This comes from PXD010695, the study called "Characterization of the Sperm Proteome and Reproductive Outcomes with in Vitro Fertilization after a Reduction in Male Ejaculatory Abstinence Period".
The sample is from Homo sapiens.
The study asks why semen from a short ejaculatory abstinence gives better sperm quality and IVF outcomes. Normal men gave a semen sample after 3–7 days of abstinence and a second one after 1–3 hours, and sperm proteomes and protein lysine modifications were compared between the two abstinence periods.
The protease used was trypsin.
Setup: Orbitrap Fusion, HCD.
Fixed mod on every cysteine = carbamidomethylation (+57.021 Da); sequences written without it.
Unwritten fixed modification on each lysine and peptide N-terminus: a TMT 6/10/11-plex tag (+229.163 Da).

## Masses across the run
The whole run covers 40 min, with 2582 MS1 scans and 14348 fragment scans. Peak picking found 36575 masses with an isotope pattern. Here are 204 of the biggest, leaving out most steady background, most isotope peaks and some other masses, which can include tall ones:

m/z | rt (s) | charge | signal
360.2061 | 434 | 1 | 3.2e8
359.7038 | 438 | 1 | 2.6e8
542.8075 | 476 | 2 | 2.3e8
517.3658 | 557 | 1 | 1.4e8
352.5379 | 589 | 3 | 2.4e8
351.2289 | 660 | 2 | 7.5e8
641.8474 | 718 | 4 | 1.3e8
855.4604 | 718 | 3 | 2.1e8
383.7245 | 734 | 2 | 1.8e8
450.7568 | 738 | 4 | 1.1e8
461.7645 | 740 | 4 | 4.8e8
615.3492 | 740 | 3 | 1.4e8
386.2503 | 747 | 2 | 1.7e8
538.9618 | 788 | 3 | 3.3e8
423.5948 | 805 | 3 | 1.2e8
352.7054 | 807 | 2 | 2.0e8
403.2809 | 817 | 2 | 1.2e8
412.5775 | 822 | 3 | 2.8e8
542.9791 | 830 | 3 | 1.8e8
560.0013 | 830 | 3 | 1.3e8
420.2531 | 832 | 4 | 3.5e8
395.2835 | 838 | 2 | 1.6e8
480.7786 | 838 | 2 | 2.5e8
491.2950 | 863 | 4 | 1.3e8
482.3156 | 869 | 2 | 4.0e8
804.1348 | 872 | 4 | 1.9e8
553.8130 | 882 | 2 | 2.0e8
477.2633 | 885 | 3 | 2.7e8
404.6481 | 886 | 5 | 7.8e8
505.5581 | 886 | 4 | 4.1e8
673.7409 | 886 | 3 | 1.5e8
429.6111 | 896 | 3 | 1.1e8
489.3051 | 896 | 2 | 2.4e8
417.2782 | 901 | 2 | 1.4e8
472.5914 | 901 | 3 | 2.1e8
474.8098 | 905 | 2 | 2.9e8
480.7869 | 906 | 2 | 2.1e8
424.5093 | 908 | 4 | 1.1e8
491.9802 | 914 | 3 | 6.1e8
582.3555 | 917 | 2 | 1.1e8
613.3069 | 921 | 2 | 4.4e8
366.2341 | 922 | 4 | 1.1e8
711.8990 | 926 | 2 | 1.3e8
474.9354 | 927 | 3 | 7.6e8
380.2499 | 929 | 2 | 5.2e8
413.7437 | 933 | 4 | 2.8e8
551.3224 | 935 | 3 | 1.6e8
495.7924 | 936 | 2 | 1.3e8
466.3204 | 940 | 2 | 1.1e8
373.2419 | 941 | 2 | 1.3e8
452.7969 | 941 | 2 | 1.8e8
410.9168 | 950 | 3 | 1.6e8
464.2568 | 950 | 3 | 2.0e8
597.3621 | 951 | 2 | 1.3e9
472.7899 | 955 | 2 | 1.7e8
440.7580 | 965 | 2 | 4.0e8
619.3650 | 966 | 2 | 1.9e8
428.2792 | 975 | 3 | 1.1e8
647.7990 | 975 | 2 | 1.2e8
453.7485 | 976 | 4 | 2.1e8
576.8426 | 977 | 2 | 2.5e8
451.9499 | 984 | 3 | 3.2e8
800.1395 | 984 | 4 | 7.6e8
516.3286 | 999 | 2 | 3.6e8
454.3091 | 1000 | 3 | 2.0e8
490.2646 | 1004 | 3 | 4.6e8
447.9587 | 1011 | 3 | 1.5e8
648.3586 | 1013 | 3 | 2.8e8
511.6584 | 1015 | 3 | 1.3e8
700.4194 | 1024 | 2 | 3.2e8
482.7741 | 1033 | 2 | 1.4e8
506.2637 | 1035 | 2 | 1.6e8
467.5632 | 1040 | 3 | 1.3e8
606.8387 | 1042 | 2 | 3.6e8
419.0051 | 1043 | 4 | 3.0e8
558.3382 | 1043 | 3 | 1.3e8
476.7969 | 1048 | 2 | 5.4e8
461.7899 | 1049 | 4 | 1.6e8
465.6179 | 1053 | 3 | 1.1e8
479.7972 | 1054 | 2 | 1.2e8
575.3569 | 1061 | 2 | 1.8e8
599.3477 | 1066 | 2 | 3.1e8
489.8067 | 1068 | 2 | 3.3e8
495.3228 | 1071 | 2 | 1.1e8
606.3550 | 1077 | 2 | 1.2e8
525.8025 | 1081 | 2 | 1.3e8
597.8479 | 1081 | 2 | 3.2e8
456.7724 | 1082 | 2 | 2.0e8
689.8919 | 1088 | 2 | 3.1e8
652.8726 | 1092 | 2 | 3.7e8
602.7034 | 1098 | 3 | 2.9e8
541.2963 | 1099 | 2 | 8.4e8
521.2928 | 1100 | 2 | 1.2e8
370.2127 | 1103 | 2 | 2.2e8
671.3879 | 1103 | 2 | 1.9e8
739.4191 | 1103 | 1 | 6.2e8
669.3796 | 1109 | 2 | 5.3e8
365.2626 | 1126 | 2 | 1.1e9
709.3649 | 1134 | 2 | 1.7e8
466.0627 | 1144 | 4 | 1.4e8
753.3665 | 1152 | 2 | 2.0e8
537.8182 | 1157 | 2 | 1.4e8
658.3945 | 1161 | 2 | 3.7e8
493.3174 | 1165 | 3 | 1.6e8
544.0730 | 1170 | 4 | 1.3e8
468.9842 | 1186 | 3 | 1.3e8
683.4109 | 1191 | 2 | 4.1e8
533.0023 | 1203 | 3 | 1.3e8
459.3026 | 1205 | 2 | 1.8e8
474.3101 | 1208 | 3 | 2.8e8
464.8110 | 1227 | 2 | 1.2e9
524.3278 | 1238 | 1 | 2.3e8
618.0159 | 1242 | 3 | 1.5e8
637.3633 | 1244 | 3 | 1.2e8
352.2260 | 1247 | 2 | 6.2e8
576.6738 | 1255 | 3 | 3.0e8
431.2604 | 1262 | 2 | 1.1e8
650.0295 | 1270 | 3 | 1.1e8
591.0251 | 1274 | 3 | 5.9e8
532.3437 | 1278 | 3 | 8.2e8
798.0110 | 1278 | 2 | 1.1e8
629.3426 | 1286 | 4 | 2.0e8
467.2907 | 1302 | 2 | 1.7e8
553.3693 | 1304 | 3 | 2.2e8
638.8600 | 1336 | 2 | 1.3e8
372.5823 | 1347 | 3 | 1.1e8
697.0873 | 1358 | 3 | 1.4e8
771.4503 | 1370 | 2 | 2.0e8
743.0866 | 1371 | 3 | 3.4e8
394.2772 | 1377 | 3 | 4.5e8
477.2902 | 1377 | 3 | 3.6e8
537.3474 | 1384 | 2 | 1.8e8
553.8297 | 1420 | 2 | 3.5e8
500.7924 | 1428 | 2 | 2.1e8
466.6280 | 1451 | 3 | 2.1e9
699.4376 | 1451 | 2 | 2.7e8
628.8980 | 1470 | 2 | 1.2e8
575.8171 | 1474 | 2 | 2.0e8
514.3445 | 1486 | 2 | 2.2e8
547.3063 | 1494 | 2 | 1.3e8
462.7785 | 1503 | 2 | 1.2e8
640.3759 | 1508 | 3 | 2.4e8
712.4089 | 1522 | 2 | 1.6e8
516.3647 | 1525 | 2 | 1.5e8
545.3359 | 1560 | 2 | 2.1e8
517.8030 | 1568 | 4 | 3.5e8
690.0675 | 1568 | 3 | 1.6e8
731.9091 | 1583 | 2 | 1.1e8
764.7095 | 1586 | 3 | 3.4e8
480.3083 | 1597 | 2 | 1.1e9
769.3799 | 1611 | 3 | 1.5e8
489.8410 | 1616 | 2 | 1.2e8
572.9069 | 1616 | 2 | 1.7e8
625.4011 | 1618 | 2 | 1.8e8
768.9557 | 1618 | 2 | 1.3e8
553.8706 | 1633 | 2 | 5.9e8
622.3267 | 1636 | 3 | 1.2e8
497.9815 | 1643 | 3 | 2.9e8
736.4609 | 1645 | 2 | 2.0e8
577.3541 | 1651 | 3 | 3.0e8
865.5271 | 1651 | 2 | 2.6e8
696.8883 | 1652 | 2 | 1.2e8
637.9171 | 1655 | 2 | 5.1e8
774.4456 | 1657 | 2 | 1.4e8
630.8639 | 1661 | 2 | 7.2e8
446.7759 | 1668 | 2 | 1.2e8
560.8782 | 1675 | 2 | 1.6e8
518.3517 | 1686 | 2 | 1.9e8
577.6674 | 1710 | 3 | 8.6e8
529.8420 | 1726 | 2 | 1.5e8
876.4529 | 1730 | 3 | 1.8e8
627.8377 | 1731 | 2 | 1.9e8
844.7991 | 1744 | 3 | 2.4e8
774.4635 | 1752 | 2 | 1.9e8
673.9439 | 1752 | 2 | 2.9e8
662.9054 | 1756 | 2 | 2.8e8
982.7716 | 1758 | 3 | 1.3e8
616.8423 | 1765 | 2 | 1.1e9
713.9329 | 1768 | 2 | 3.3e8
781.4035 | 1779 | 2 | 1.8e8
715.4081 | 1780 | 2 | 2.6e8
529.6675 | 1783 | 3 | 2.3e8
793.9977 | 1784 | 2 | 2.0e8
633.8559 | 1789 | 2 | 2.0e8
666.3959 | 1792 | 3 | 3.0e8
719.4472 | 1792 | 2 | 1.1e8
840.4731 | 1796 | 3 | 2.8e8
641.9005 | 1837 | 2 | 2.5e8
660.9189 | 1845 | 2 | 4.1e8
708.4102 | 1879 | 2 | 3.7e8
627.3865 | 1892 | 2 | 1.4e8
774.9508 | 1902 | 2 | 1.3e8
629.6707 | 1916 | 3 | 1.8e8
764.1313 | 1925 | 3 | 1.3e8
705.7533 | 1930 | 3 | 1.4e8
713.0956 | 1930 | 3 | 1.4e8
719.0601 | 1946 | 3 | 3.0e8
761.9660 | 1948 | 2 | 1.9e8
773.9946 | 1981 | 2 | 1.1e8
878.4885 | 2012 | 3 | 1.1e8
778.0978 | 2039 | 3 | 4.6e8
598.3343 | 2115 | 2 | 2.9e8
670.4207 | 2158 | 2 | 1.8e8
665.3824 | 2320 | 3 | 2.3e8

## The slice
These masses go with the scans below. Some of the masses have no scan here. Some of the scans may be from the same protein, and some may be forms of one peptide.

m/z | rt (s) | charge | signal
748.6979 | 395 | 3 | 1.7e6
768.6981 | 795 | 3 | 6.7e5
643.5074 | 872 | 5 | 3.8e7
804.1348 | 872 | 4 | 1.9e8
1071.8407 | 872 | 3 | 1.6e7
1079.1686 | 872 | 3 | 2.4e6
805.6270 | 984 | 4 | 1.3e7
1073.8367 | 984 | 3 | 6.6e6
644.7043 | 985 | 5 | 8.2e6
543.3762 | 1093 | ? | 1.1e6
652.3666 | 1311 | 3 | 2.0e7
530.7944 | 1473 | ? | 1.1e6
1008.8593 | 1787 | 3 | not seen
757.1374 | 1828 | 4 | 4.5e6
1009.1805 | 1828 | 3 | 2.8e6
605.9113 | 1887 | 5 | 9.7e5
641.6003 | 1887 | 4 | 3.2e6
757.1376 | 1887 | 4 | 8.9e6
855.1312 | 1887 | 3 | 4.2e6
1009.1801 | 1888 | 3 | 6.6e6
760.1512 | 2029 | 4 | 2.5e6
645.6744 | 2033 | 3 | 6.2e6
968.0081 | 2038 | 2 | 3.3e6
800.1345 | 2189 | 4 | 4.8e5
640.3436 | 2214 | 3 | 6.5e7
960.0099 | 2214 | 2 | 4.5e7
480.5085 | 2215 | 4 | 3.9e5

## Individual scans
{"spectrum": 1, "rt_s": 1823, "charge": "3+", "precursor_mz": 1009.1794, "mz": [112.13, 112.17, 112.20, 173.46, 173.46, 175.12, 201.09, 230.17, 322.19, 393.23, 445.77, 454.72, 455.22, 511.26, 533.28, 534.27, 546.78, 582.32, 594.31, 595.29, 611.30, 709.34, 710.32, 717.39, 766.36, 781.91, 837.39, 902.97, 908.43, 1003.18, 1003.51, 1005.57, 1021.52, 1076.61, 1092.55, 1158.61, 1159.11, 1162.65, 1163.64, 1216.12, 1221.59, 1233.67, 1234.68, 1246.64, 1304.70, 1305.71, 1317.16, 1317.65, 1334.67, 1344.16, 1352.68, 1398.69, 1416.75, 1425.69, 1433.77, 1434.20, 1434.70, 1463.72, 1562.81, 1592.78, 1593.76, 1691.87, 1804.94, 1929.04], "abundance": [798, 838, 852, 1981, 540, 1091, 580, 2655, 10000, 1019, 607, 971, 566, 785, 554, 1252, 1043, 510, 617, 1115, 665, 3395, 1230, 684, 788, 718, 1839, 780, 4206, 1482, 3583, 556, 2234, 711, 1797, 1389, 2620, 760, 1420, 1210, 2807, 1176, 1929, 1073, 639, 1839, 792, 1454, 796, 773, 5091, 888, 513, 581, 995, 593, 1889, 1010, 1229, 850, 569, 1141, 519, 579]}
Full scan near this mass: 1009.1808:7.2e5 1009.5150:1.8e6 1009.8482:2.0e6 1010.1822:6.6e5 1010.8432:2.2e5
Peak assignments: 175.12 y1, 201.09 int(AE), 230.17 cleaved tag, 322.19 y2, 393.23 b1, 534.27 y4, 582.32 y8 2+, 594.31 b3, 709.34 b4, 717.39 y11 2+, 766.36 b5, 781.91 y12 2+, 837.39 b6, 902.97 y14 2+, 908.43 b7, 1003.18 precursor-H2O 3+, 1003.51 precursor-NH3 3+, 1005.57 y6, 1021.52 b8, 1076.61 y7, 1092.55 b9, 1159.11 y20 2+, 1163.64 y8, 1221.59 b10, 1234.68 y9, 1246.64 b20 2+, 1305.71 y10, 1317.16 y23 2+, 1317.65 b11-NH3, 1344.16 b22-NH3 2+, 1352.68 b22 2+, 1416.75 y11-NH3, 1433.77 y11, 1463.72 b12, 1562.81 y12, 1691.87 y13, 1804.94 y14
Top hit: YSNDGAALAELEEQAASANKPN[Deamidated]FR (98%)
Protein: A-kinase anchor protein 4 (AKAP4, Q5JQC9)

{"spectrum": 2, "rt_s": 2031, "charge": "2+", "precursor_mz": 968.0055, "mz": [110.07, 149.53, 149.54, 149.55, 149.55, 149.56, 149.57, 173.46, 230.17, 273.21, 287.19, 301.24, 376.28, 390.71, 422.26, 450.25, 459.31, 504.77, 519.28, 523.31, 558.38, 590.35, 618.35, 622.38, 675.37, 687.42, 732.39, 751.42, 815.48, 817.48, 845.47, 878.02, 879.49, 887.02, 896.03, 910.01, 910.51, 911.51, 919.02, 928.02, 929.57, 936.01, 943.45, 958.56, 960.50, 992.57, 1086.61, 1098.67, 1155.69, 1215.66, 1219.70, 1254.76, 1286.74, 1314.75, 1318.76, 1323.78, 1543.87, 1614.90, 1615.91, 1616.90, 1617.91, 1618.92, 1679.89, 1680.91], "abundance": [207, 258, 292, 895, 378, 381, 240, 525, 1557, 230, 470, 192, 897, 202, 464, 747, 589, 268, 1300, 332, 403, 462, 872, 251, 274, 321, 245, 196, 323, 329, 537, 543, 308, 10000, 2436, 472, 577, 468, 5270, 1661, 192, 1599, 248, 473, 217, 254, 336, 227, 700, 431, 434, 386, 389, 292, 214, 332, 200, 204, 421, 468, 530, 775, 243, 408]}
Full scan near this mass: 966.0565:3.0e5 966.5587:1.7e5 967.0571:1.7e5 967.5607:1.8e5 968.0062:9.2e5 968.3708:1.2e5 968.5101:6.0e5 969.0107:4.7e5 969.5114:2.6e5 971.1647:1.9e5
Peak assignments: 230.17 cleaved tag, 287.19 b1, 376.28 y1, 422.26 a2, 450.25 b2, 459.31 y2-CH4SO, 519.28 b3-H3PO4, 523.31 y2, 558.38 y3-CH4SO, 618.35 b4-H3PO4, 622.38 y3, 675.37 b5-H3PO4, 687.42 y4-CH4SO, 732.39 b6-H3PO4, 751.42 y4, 815.48 y5-CH4SO, 845.47 b7-H3PO4, 879.49 y5, 919.02 precursor-H3PO4 2+, 936.01 precursor-CH4SO 2+, 943.45 b7, 958.56 b8-H3PO4, 992.57 y6, 1086.61 b9-H3PO4, 1098.67 y8-CH4SO, 1155.69 y9-CH4SO, 1215.66 b10-H3PO4, 1219.70 y9, 1254.76 y10-CH4SO, 1318.76 y10
Top hit: GYS[Phospho]VGGLLQEVM[Oxidation]K (99%)
Protein: A-kinase anchor protein 4 (AKAP4, Q5JQC9)

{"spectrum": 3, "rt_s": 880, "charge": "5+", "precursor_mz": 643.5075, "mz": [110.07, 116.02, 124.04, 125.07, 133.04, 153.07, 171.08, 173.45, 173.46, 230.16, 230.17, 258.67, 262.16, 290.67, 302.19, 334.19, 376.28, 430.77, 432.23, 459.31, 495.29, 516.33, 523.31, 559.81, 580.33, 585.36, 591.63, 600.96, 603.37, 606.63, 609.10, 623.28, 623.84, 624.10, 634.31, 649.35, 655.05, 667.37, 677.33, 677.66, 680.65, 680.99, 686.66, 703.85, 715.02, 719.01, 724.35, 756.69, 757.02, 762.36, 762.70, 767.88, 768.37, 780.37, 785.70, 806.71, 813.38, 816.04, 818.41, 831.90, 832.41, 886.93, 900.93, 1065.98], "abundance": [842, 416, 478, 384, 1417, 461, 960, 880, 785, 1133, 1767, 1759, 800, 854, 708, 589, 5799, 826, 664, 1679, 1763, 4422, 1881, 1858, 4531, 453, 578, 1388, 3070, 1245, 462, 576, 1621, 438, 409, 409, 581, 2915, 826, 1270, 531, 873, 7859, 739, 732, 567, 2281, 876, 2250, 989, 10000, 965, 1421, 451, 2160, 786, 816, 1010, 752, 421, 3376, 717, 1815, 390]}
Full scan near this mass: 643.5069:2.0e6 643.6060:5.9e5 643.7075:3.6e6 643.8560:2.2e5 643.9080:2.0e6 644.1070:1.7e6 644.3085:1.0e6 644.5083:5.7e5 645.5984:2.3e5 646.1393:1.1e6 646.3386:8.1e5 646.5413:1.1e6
Peak assignments: 110.07 imm. H, 133.04 imm. C(cam), 230.16 y2-CH4SO 2+, 230.17 cleaved tag, 258.67 y3-CH4SO 2+, 262.16 y2 2+, 290.67 y3 2+, 302.19 y4-CH4SO 2+, 334.19 y4 2+, 376.28 y1, 430.77 b4 2+, 432.23 b2, 459.31 y2-CH4SO, 495.29 b5 2+, 516.33 y3-CH4SO, 523.31 y2, 559.81 b6 2+, 580.33 y3, 600.96 b11 3+, 603.37 y4-CH4SO, 623.84 b7 2+, 649.35 y4-H2O, 667.37 y4, 686.66 b13 3+, 703.85 b8 2+, 724.35 b14 3+, 762.70 b15 3+, 767.88 b9 2+, 816.04 b16 3+, 832.41 b10 2+, 900.93 b11 2+
Top hit: SDKAEEQCQEHQELDCTSGM[Oxidation]K (99%)
Protein: A-kinase anchor protein 4 (AKAP4, Q5JQC9)

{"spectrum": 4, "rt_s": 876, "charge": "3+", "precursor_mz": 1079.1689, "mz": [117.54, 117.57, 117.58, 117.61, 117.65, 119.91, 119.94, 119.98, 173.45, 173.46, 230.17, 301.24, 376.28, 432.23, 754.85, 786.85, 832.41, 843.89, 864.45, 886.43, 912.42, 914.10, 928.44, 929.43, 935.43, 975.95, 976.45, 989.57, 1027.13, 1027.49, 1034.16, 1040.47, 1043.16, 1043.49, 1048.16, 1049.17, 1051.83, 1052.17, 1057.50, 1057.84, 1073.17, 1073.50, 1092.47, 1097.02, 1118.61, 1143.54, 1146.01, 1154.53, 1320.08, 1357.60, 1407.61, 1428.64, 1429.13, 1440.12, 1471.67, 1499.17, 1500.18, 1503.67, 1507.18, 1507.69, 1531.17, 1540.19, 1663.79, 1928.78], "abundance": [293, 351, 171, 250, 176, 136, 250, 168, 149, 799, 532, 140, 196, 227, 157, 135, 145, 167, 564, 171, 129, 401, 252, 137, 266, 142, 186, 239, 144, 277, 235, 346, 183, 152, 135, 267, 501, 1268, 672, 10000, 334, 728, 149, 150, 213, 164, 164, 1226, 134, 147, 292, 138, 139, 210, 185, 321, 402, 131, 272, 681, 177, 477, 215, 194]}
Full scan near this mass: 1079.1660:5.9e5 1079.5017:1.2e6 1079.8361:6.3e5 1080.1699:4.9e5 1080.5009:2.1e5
Peak assignments: 230.17 cleaved tag, 376.28 y1, 432.23 b2, 754.85 y11-CH4SO 2+, 786.85 y11 2+, 832.41 b10 2+, 864.45 y6-CH4SO, 928.44 y6, 935.43 y19 3+, 989.57 b5, 1040.47 b13 2+, 1057.84 precursor-CH4SO 3+, 1073.17 precursor-H2O 3+, 1073.50 precursor-NH3 3+, 1097.02 b14 2+, 1118.61 b6, 1146.01 b15-NH3 2+, 1154.53 b15 2+, 1320.08 b18-NH3 2+, 1663.79 b10
Top hit: SDKAEEQCQEHQELDCTSGM[Oxidation]K, carrying a sodium ion in place of a proton (+21.982 Da) at an undetermined site (40%) / other (60%)
Protein: A-kinase anchor protein 4 (AKAP4, Q5JQC9), if the peptide is right

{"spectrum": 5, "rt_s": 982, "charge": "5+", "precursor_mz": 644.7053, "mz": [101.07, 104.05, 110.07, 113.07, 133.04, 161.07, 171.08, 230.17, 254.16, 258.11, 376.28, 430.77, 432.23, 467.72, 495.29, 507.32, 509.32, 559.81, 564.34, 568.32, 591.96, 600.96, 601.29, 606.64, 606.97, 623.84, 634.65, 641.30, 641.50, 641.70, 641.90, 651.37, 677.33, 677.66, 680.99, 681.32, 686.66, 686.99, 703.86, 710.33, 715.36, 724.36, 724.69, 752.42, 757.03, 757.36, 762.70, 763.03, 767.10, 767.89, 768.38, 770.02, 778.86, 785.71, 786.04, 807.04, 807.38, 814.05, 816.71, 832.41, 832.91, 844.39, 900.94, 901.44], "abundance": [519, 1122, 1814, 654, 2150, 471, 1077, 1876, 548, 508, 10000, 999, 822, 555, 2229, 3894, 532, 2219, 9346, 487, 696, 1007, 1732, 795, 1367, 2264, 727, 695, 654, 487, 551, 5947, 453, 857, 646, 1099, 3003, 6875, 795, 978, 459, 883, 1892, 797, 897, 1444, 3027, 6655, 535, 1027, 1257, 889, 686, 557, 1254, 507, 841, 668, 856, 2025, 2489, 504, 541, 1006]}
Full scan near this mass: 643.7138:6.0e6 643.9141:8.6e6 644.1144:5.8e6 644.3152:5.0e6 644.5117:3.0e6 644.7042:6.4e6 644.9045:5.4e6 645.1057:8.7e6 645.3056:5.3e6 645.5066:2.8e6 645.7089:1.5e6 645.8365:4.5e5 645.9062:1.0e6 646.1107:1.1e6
Against scan 3, this peptide measures about 5.99 Da heavier. Shared peaks include that scan's b8 2+, b9 2+, b10 2+, b11 2+, b11 3+, b13 3+, b14 3+ and y1.
Peak assignments: 101.07 imm. Q, 104.05 imm. M, 110.07 imm. H, 133.04 imm. C(cam), 230.17 cleaved tag, 254.16 y2 2+, 258.11 int(EQ), 376.28 y1, 430.77 b4 2+, 432.23 b2, 495.29 b5 2+, 507.32 y2, 559.81 b6 2+, 564.34 y3, 600.96 b11 3+, 601.29 b11 3+ isotope, 623.84 b7 2+, 641.30 precursor-NH3 5+, 641.50 precursor-NH3 5+ isotope, 641.70 precursor-NH3 5+ 2nd isotope, 641.90 precursor-NH3 5+ 3rd isotope, 651.37 y4, 686.66 b13 3+, 686.99 b13 3+ isotope, 703.86 b8 2+, 710.33 y10 2+, 724.36 b14 3+, 724.69 b14 3+ isotope, 752.42 y5, 767.89 b9 2+, 768.38 b9 2+ isotope, 770.02 b15 3+, 778.86 y11 2+, 832.41 b10 2+, 832.91 b10 2+ isotope, 900.94 b11 2+, 901.44 b11 2+ isotope
Top hit: SDKAEEQCQEHQELDCTSGMK + a sodium ion in place of a proton (+21.982 Da) (site open) (90%)
Protein: A-kinase anchor protein 4 (AKAP4, Q5JQC9)

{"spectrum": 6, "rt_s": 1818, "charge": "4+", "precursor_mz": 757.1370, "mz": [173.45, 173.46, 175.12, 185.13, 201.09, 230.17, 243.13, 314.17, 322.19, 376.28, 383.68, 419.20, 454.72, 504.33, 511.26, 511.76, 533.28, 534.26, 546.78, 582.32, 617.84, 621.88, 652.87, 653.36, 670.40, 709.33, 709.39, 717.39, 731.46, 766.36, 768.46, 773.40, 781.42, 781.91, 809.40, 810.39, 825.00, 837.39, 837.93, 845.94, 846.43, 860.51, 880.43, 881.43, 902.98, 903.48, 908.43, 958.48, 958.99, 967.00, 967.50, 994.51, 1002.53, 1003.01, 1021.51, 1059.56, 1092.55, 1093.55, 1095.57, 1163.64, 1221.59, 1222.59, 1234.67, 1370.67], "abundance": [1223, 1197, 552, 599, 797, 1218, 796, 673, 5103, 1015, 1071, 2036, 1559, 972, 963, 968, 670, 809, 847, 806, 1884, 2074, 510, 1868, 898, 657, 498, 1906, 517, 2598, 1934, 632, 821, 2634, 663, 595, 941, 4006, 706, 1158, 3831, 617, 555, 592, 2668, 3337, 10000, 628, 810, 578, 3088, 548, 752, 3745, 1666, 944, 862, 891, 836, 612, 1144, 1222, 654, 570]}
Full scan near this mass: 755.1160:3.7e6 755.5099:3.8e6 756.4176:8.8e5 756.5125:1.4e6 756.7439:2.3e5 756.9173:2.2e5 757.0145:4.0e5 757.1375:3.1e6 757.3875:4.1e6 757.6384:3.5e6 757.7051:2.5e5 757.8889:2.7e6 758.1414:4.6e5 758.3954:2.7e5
Same neutral mass as scan 1, at another charge and at about the same time. The peaks in common include that scan's y2, y4, y8, y8 2+, y9, y11 2+, y12 2+ and y14 2+.
Peak assignments: 175.12 y1, 185.13 int(AL), 201.09 int(AE), 230.17 cleaved tag, 243.13 int(EL), 314.17 int(LAE), 322.19 y2, 419.20 y3-H2O, 534.26 y4, 582.32 y8 2+, 617.84 y9 2+, 653.36 y10 2+, 709.33 b4, 717.39 y11 2+, 766.36 b5, 773.40 y12-NH3 2+, 781.91 y12 2+, 809.40 a6, 837.39 b6, 837.93 y13-NH3 2+, 846.43 y13 2+, 880.43 a7, 881.43 a7 isotope, 902.98 y14 2+, 903.48 y14 2+ isotope, 908.43 b7, 958.48 y15-H2O 2+, 958.99 y15-NH3 2+, 967.50 y15 2+, 994.51 y16-NH3 2+, 1003.01 y16 2+, 1021.51 b8, 1059.56 y17 2+, 1092.55 b9, 1093.55 b9 isotope, 1163.64 y8, 1221.59 b10, 1222.59 b10 isotope, 1234.67 y9
Top hit: YSNDGAALAELEEQAASANKPN[Deamidated]FR (95%)
Protein: A-kinase anchor protein 4 (AKAP4, Q5JQC9)

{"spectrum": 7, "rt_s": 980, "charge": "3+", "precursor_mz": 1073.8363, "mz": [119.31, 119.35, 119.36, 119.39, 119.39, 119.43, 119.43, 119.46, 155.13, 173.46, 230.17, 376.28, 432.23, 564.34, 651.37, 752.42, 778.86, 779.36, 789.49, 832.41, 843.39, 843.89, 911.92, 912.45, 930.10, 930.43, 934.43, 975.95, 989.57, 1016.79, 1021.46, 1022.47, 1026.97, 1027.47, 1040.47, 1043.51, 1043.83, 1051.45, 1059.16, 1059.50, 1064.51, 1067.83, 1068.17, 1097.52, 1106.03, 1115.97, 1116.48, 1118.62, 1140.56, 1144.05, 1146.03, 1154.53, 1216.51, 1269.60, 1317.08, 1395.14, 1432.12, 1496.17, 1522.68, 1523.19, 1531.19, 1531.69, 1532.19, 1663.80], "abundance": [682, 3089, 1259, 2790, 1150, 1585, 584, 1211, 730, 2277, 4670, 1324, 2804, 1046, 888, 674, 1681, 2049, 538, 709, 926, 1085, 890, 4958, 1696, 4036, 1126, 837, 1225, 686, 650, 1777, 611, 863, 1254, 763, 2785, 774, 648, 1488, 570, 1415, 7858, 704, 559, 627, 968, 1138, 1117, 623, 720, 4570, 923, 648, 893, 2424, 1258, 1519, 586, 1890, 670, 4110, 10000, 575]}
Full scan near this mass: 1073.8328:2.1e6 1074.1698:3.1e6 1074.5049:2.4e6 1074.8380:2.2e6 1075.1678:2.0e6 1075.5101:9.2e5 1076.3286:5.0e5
Peak assignments: no ion series assigned
Top hit: unknown

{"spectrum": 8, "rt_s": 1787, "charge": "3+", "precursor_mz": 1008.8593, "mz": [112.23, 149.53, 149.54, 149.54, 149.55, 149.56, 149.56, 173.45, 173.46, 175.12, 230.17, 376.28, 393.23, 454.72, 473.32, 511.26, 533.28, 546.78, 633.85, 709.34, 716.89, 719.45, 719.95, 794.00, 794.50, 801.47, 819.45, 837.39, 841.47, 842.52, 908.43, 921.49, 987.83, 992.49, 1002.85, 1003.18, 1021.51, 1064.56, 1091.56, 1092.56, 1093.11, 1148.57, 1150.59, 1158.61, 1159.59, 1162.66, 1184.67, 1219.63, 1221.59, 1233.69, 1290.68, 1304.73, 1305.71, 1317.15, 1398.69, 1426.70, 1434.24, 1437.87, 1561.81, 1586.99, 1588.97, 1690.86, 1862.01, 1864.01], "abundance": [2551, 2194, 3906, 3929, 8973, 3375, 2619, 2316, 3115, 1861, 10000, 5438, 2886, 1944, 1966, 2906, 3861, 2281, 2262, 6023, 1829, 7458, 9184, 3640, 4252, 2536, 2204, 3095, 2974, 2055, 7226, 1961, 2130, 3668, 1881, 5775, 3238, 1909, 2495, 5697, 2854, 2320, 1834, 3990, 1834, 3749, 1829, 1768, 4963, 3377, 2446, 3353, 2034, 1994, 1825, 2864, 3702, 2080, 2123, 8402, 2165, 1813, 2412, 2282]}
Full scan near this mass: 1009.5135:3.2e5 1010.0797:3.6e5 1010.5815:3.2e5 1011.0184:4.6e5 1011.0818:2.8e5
Relative to scan 1, the neutral mass is about 0.96 Da lighter. Shared peaks include scan 1's b1, b4, b6, b7, b8, b9, b10 and y1. Shifted by that mass, divided by the ion's charge: scan 1's y8 to 1162.66, y10 to 1304.73, y20 2+ to 1158.61.
Peak assignments: 175.12 y1, 230.17 cleaved tag, 393.23 b1, 533.28 y4, 709.34 b4, 716.89 y11 2+, 837.39 b6, 908.43 b7, 1002.85 precursor-H2O 3+, 1003.18 precursor-NH3 3+, 1021.51 b8, 1064.56 a9, 1092.56 b9, 1158.61 y20 2+, 1162.66 y8, 1221.59 b10, 1233.69 y9, 1304.73 y10, 1561.81 y12, 1690.86 y13
Top hit: YSNDGAALAELEEQAASANKPNFR (90%)
Protein: A-kinase anchor protein 4 (AKAP4, Q5JQC9)

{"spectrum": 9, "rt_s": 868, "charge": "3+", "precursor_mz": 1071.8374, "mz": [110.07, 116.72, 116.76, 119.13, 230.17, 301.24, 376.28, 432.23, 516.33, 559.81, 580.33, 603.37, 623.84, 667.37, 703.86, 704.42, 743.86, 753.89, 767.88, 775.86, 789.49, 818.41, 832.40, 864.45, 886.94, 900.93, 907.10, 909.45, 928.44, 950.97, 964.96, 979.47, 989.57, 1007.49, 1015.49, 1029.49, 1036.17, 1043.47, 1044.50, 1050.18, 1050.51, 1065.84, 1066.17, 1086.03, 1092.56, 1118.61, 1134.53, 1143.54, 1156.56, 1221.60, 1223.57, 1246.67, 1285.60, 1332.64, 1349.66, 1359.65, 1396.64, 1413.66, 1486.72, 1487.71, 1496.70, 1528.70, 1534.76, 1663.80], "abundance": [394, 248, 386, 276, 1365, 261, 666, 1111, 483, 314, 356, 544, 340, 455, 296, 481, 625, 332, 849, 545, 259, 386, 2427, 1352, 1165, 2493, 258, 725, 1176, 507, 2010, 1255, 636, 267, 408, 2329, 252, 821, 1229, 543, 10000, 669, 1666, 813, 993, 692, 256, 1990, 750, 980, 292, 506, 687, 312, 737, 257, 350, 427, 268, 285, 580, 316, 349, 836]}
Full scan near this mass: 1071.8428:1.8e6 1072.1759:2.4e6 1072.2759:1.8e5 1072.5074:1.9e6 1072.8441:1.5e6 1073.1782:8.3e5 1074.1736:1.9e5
The same neutral mass as scan 3, in a different charge state and at about the same time. Shared peaks include that scan's b7 2+, b8 2+, b9 2+, b10 2+, b11 2+, y1, y3 and y4.
Peak assignments: 110.07 imm. H, 230.17 cleaved tag, 376.28 y1, 432.23 b2, 516.33 y3-CH4SO, 559.81 b6 2+, 580.33 y3, 603.37 y4-CH4SO, 623.84 b7 2+, 667.37 y4, 703.86 b8 2+, 704.42 y5-CH4SO, 743.86 y11-CH4SO 2+, 767.88 b9 2+, 775.86 y11 2+, 789.49 b3, 832.40 b10 2+, 864.45 y6-CH4SO, 900.93 b11 2+, 928.44 y6, 964.96 b12 2+, 979.47 y7-CH4SO, 989.57 b5, 1029.49 b13 2+, 1043.47 y7, 1050.51 precursor-CH4SO 3+, 1065.84 precursor-H2O 3+, 1066.17 precursor-NH3 3+, 1086.03 b14 2+, 1092.56 y8-CH4SO, 1118.61 b6, 1134.53 b15-H2O 2+, 1143.54 b15 2+, 1156.56 y8, 1221.60 y9-CH4SO, 1246.67 b7, 1285.60 y9, 1349.66 y10-CH4SO, 1396.64 y10-NH3, 1413.66 y10, 1486.72 y11-CH4SO, 1487.71 y11-CH4SO isotope, 1534.76 b9, 1663.80 b10
Top hit: SDKAEEQCQEHQELDCTSGM[Oxidation]K (99%)
Protein: A-kinase anchor protein 4 (AKAP4, Q5JQC9)

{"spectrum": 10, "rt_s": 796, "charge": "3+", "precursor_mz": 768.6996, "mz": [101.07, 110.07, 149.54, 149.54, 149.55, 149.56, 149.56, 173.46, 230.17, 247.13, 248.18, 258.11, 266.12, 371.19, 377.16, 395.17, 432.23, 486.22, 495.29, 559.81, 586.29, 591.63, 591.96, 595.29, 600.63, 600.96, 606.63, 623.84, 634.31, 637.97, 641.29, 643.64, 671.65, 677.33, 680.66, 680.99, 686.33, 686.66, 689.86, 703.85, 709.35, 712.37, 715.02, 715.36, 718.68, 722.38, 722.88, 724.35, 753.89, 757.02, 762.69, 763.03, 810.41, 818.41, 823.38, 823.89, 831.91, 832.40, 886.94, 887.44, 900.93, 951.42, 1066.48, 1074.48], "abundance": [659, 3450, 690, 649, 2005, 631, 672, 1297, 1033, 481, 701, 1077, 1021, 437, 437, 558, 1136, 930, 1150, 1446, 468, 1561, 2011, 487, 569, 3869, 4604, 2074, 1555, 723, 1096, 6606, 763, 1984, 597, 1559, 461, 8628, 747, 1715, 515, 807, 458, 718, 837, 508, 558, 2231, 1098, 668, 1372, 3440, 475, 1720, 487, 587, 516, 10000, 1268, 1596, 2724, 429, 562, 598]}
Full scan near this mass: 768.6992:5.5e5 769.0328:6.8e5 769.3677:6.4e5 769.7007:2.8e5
Compared with scan 9, this peptide measures about 909.41 Da lighter. Shared peaks include that scan's b2, b6 2+, b7 2+, b8 2+, b10 2+ and b11 2+.
Peak assignments: 101.07 imm. Q, 110.07 imm. H, 230.17 cleaved tag, 247.13 y2, 371.19 int(QEL), 377.16 y6-NH3 2+, 395.17 int(QEH), 432.23 b2, 486.22 y4-H2O, 495.29 b5 2+, 559.81 b6 2+, 623.84 b7 2+, 641.29 y5, 703.85 b8 2+, 762.69 precursor-H2O 3+, 763.03 precursor-NH3 3+, 823.89 b10-NH3 2+, 832.40 b10 2+, 900.93 b11 2+
Top hit: SDKAEEQCQEHQELD (99%)
Protein: A-kinase anchor protein 4 (AKAP4, Q5JQC9)

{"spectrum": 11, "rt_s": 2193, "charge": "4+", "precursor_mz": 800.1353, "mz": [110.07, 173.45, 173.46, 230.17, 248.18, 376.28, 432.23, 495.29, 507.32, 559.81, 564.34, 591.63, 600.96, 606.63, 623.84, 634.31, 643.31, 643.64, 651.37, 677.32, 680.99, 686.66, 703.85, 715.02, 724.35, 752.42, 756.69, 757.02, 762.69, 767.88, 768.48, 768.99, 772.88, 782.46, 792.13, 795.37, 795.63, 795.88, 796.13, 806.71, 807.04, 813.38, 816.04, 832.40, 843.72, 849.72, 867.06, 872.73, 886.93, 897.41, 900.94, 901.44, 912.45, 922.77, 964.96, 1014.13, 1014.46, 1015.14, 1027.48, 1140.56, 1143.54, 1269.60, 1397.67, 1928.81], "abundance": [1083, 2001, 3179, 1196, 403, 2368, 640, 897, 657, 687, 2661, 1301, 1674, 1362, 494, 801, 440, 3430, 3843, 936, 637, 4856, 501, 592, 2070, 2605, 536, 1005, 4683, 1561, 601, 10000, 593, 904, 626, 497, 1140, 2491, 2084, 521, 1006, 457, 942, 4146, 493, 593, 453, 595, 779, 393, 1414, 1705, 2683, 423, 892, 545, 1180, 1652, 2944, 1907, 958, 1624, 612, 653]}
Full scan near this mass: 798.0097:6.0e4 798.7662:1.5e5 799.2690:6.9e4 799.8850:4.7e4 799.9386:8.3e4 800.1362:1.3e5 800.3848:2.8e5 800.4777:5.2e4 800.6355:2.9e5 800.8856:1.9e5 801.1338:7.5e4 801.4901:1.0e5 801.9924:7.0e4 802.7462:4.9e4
Compared with scan 9, the neutral mass is about 15.98 Da lighter. The peaks in common include that scan's b7 2+, b8 2+, b9 2+, b10 2+, b11 2+, b12 2+, b15 2+ and y1. Shifted by that mass: scan 9's y6 to 912.45, y7 to 1027.48, y8 to 1140.56, y9 to 1269.60, y10 to 1397.67.
Peak assignments: 110.07 imm. H, 230.17 cleaved tag, 376.28 y1, 432.23 b2, 495.29 b5 2+, 507.32 y2, 559.81 b6 2+, 564.34 y3, 600.96 b11 3+, 623.84 b7 2+, 643.64 b12 3+, 651.37 y4, 686.66 b13 3+, 703.85 b8 2+, 724.35 b14 3+, 752.42 y5, 762.69 b15 3+, 767.88 b9 2+, 795.63 precursor-H2O 4+, 795.88 precursor-NH3 4+, 796.13 precursor-NH3 4+ isotope, 816.04 b16 3+, 832.40 b10 2+, 849.72 b17 3+, 900.94 b11 2+, 901.44 b11 2+ isotope, 912.45 y6, 922.77 y19 3+, 964.96 b12 2+, 1027.48 y7, 1140.56 y8, 1143.54 b15 2+, 1269.60 y9, 1397.67 y10
Top hit: SDKAEEQCQEHQELDCTSGMK (99%)
Protein: A-kinase anchor protein 4 (AKAP4, Q5JQC9)

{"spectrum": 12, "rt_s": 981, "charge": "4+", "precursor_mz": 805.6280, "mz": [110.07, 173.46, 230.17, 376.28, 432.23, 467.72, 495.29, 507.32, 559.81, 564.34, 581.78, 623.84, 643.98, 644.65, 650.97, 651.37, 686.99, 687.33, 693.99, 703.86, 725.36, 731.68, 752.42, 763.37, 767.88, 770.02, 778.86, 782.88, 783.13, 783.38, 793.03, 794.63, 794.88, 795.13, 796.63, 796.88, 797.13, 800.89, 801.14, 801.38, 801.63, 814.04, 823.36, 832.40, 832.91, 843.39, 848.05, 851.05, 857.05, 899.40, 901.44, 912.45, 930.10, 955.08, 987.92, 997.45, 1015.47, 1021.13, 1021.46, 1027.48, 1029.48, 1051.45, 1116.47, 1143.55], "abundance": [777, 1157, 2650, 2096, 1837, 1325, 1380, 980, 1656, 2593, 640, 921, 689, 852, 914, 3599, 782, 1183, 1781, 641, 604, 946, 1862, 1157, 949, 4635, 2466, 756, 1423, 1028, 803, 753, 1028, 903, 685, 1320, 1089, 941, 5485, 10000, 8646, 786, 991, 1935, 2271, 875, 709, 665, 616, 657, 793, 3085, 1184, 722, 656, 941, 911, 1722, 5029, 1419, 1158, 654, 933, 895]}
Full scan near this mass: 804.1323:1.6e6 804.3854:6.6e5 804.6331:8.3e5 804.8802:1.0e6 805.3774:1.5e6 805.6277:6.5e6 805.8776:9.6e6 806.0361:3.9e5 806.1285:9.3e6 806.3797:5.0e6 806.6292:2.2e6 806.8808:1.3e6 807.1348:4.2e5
The same neutral mass and time as scan 5, whose b9 2+, b10 2+, b15 3+, y2, y3, y4, y5 and y11 2+ are here too. So it is probably the same peptide, though this scan can't settle it alone.
Peak assignments: no ion series assigned
Top hit: unidentified

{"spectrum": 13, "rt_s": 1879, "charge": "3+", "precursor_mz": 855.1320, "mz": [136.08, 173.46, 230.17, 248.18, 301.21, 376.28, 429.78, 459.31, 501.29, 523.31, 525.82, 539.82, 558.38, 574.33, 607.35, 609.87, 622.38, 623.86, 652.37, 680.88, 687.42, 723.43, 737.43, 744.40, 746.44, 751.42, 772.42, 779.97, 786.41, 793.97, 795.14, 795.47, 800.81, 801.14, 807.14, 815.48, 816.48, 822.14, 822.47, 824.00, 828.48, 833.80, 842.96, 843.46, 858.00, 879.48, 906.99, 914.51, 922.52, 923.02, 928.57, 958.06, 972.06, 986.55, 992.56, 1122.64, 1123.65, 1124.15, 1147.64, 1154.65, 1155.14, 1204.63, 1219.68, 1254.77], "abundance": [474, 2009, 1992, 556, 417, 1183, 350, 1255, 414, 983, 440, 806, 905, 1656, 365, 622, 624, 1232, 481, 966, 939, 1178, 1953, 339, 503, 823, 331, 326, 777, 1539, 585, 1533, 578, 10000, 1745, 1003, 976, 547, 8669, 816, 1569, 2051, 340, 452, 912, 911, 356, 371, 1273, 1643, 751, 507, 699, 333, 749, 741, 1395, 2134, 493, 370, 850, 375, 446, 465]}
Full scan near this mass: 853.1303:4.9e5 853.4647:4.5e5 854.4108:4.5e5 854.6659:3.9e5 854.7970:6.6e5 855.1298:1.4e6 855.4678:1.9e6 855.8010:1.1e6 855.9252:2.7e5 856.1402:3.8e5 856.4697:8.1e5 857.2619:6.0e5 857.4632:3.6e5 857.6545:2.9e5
Relative to scan 2, the neutral mass is about 628.38 Da heavier. Shared peaks include scan 2's y1, y2, y3, y4, y5, y6 and y9.
Peak assignments: 136.08 imm. Y, 230.17 cleaved tag, 301.21 b1, 376.28 y1, 429.78 b4 2+, 459.31 y2-CH4SO, 501.29 b3, 523.31 y2, 539.82 b6 2+, 558.38 y3-CH4SO, 574.33 b7-H3PO4 2+, 622.38 y3, 623.86 b8-H3PO4 2+, 652.37 b9-H3PO4 2+, 680.88 b10-H3PO4 2+, 687.42 y4-CH4SO, 737.43 b11-H3PO4 2+, 751.42 y4, 786.41 b11 2+, 793.97 b12-H3PO4 2+, 815.48 y5-CH4SO, 822.47 precursor-H3PO4 3+, 833.80 precursor-CH4SO 3+, 842.96 b12 2+, 843.46 b12 2+ isotope, 858.00 b13-H3PO4 2+, 879.48 y5, 906.99 b13 2+, 922.52 b14-H3PO4 2+, 923.02 b14-H3PO4 2+ isotope, 928.57 y6-CH4SO, 992.56 y6, 1219.68 y9, 1254.77 y10-CH4SO
Top hit: AAEKGYS[Phospho]VGGLLQEVM[Oxidation]K (99%)
Protein: A-kinase anchor protein 4 (AKAP4, Q5JQC9)

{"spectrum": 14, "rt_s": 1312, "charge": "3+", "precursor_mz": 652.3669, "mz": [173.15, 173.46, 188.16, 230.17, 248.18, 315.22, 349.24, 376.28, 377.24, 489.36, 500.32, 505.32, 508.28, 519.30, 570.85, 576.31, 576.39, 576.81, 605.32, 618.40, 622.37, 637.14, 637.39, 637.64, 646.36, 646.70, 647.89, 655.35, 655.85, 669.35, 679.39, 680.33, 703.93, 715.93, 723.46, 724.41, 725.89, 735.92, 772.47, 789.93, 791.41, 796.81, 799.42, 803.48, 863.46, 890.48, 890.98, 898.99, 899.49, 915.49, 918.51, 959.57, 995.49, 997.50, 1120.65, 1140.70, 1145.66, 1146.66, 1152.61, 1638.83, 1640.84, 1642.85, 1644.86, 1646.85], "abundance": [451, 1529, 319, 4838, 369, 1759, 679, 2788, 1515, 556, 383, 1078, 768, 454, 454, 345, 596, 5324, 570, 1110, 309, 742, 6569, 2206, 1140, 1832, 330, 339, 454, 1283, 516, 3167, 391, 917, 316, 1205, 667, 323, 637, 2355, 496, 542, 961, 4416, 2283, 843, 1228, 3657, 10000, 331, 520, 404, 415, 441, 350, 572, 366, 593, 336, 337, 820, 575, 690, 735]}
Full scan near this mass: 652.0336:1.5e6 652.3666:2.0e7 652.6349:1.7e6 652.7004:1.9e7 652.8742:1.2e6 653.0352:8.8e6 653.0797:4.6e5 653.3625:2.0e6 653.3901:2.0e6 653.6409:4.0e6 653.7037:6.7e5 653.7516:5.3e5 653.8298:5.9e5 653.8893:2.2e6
Peak assignments: 230.17 cleaved tag, 349.24 a1, 376.28 y1, 377.24 b1, 505.32 y2, 508.28 b2, 519.30 b5 2+, 576.81 b6 2+, 605.32 b7 2+, 618.40 y3, 646.36 precursor-H2O 3+, 646.70 precursor-NH3 3+, 669.35 b8 2+, 680.33 b4, 724.41 y9 2+, 725.89 b9 2+, 789.93 y10 2+, 803.48 y5, 918.51 y6, 1152.61 b6
Top hit: FMGDKDGQLEK (99%)
Protein: A-kinase anchor protein 4 (AKAP4, Q5JQC9)

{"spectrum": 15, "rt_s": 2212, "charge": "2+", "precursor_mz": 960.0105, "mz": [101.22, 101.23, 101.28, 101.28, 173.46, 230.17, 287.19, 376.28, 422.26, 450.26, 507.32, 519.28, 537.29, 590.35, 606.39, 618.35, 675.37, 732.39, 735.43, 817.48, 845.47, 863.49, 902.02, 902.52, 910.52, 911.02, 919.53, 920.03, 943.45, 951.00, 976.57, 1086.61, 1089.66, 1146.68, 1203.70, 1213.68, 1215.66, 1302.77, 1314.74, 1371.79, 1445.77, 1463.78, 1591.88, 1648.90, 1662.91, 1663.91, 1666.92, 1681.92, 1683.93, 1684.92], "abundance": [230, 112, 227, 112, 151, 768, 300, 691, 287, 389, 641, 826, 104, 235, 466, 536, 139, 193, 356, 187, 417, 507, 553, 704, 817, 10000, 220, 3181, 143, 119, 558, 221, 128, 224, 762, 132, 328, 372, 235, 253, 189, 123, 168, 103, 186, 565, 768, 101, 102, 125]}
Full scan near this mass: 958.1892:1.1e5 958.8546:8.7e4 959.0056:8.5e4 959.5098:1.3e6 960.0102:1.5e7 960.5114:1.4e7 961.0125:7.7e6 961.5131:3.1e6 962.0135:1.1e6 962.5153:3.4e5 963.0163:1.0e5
Compared with scan 2, this peptide measures about 15.99 Da lighter. The peaks in common include scan 2's b1, b2, b7 and y1. Moved by the same mass: that scan's y2 to 507.32, y3 to 606.39, y4 to 735.43, y5 to 863.49, y6 to 976.57.
Peak assignments: 230.17 cleaved tag, 287.19 b1, 376.28 y1, 422.26 a2, 450.26 b2, 507.32 y2, 519.28 b3-H3PO4, 606.39 y3, 618.35 b4-H3PO4, 675.37 b5-H3PO4, 732.39 b6-H3PO4, 735.43 y4, 845.47 b7-H3PO4, 863.49 y5, 911.02 precursor-H3PO4 2+, 943.45 b7, 951.00 precursor-H2O 2+, 976.57 y6, 1086.61 b9-H3PO4, 1089.66 y7, 1146.68 y8, 1203.70 y9, 1215.66 b10-H3PO4, 1302.77 y10, 1314.74 b11-H3PO4, 1371.79 y11-H3PO4, 1445.77 b12-H3PO4
Top hit: GYS[Phospho]VGGLLQEVMK (98%)
Protein: A-kinase anchor protein 4 (AKAP4, Q5JQC9)

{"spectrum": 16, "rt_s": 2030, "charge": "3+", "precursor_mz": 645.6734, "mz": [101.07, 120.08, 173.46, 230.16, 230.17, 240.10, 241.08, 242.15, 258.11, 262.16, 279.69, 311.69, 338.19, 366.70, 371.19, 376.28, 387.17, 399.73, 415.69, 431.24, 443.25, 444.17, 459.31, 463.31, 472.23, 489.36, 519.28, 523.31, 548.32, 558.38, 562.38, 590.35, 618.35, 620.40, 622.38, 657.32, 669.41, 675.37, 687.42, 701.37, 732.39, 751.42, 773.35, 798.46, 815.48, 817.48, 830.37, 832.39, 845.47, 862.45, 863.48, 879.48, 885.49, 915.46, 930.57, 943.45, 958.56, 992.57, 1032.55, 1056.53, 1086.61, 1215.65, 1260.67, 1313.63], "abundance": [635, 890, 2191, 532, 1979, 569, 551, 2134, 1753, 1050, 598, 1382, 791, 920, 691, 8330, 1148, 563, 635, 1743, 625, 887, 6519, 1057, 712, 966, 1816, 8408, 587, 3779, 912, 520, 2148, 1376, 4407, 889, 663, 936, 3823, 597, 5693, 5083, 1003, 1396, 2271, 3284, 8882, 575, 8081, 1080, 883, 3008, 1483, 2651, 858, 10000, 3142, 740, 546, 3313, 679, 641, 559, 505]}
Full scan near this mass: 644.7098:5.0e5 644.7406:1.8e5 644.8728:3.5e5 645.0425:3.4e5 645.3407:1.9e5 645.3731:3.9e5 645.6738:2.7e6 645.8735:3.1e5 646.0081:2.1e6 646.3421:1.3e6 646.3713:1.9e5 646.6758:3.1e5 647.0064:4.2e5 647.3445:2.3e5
The same neutral mass as scan 2, at another charge and at about the same time. Recurring here: scan 2's b7, y1, y2, y3, y4, y5 and y6.
Peak assignments: 101.07 imm. Q, 230.16 y2-CH4SO 2+, 230.17 cleaved tag, 240.10 int(QE-H2O), 242.15 int(LQ), 258.11 int(QE), 262.16 y2 2+, 279.69 y3-CH4SO 2+, 311.69 y3 2+, 371.19 int(LQE), 376.28 y1, 431.24 y5-H2O 2+, 459.31 y2-CH4SO, 519.28 b3-H3PO4, 523.31 y2, 558.38 y3-CH4SO, 618.35 b4-H3PO4, 622.38 y3, 675.37 b5-H3PO4, 687.42 y4-CH4SO, 732.39 b6-H3PO4, 751.42 y4, 773.35 b5, 815.48 y5-CH4SO, 830.37 b6, 845.47 b7-H3PO4, 862.45 y5-NH3, 879.48 y5, 915.46 a7, 943.45 b7, 958.56 b8-H3PO4, 992.57 y6, 1056.53 b8, 1086.61 b9-H3PO4, 1215.65 b10-H3PO4, 1313.63 b10
Top hit: GYS[Phospho]VGGLLQEVM[Oxidation]K (99%)
Protein: A-kinase anchor protein 4 (AKAP4, Q5JQC9)

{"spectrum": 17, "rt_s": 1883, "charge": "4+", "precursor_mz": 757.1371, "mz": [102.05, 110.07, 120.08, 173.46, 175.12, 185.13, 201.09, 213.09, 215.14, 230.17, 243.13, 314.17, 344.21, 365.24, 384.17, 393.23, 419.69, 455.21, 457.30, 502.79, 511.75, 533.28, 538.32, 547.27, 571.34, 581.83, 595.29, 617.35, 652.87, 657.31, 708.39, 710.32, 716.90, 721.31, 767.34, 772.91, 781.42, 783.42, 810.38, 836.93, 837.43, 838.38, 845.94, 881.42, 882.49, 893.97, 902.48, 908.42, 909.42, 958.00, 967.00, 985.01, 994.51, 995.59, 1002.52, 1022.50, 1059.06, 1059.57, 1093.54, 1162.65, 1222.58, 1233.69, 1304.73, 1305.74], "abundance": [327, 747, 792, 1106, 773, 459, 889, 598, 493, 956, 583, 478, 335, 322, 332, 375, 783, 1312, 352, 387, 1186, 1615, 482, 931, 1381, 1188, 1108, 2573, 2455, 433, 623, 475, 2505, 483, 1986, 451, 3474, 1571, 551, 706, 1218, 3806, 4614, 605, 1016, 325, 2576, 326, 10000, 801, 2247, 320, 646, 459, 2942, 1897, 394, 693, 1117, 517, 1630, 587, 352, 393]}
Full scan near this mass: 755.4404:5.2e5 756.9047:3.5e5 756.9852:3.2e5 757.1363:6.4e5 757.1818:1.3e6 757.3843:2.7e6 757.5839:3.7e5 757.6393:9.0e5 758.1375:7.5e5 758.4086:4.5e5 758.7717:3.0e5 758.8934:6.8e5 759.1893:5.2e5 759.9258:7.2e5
Against scan 8, the neutral mass is about 0.96 Da heavier. The peaks in common include that scan's b1, y1, y4, y8, y9, y10 and y11 2+. Shifted by that mass: that scan's b8 to 1022.50, b9 to 1093.54, b10 to 1222.58.
Peak assignments: 102.05 imm. E, 120.08 imm. F, 175.12 y1, 185.13 int(AL), 201.09 int(AE), 215.14 int(EL-CO), 230.17 cleaved tag, 243.13 int(EL), 314.17 int(LAE), 365.24 a1, 393.23 b1, 502.79 y6 2+, 533.28 y4, 538.32 y7 2+, 581.83 y8 2+, 595.29 b3, 617.35 y9 2+, 652.87 y10 2+, 708.39 y11-NH3 2+, 710.32 b4, 716.90 y11 2+, 767.34 b5, 772.91 y12-NH3 2+, 781.42 y12 2+, 810.38 a6, 836.93 y13-H2O 2+, 837.43 y13-H2O 2+ isotope, 838.38 b6, 845.94 y13 2+, 881.42 a7, 893.97 y14-NH3 2+, 902.48 y14 2+, 909.42 b7, 958.00 y15-H2O 2+, 967.00 y15 2+, 1002.52 y16 2+, 1022.50 b8, 1059.06 y17 2+, 1059.57 y17 2+ isotope, 1093.54 b9, 1162.65 y8, 1222.58 b10, 1233.69 y9, 1304.73 y10, 1305.74 y10 isotope
Top hit: YSN[Deamidated]DGAALAELEEQAASANKPNFR (98%)
Protein: A-kinase anchor protein 4 (AKAP4, Q5JQC9)

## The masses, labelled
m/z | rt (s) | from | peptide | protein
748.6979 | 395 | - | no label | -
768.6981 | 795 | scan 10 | SDKAEEQCQEHQELD | AKAP4
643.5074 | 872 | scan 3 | SDKAEEQCQEHQELDCTSGM[Oxidation]K | AKAP4
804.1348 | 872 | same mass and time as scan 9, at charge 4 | SDKAEEQCQEHQELDCTSGM[Oxidation]K | AKAP4
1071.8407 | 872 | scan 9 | SDKAEEQCQEHQELDCTSGM[Oxidation]K | AKAP4
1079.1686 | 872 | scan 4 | SDKAEEQCQEHQELDCTSGM[Oxidation]K + a sodium ion in place of a proton (+21.982 Da) (site open) (only a guess) | AKAP4, if the peptide is right
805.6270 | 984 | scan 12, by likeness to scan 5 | SDKAEEQCQEHQELDCTSGMK with a sodium ion in place of a proton (+21.982 Da); the site is not settled | AKAP4
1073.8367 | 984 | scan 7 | no label | -
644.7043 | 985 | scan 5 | SDKAEEQCQEHQELDCTSGMK, carrying a sodium ion in place of a proton (+21.982 Da) at an undetermined site | AKAP4
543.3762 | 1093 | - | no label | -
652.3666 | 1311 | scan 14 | FMGDKDGQLEK | AKAP4
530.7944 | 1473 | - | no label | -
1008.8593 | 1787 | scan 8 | YSNDGAALAELEEQAASANKPNFR | AKAP4
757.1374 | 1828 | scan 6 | YSNDGAALAELEEQAASANKPN[Deamidated]FR | AKAP4
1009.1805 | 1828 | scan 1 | YSNDGAALAELEEQAASANKPN[Deamidated]FR | AKAP4
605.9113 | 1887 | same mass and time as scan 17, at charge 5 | YSN[Deamidated]DGAALAELEEQAASANKPNFR | AKAP4
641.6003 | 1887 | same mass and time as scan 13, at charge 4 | AAEKGYS[Phospho]VGGLLQEVM[Oxidation]K | AKAP4
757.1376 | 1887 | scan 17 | YSN[Deamidated]DGAALAELEEQAASANKPNFR | AKAP4
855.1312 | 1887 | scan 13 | AAEKGYS[Phospho]VGGLLQEVM[Oxidation]K | AKAP4
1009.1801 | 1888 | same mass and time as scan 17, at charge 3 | YSN[Deamidated]DGAALAELEEQAASANKPNFR | AKAP4
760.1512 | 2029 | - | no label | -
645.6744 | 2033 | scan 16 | GYS[Phospho]VGGLLQEVM[Oxidation]K | AKAP4
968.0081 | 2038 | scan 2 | GYS[Phospho]VGGLLQEVM[Oxidation]K | AKAP4
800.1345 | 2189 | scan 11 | SDKAEEQCQEHQELDCTSGMK | AKAP4
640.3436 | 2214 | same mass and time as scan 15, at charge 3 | GYS[Phospho]VGGLLQEVMK | AKAP4
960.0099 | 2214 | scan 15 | GYS[Phospho]VGGLLQEVMK | AKAP4
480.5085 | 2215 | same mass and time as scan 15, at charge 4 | GYS[Phospho]VGGLLQEVMK | AKAP4

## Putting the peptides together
- Scans 1, 2, 3, 5, 6, 8, 9, 10, 11, 13, 14, 15, 16 and 17: 6 peptides of A-kinase anchor protein 4 (AKAP4, Q5JQC9). These scans cover residues 670-690, 714-737, 793-803 and 811-827 of its 854 residues. Scan 4 may belong here too.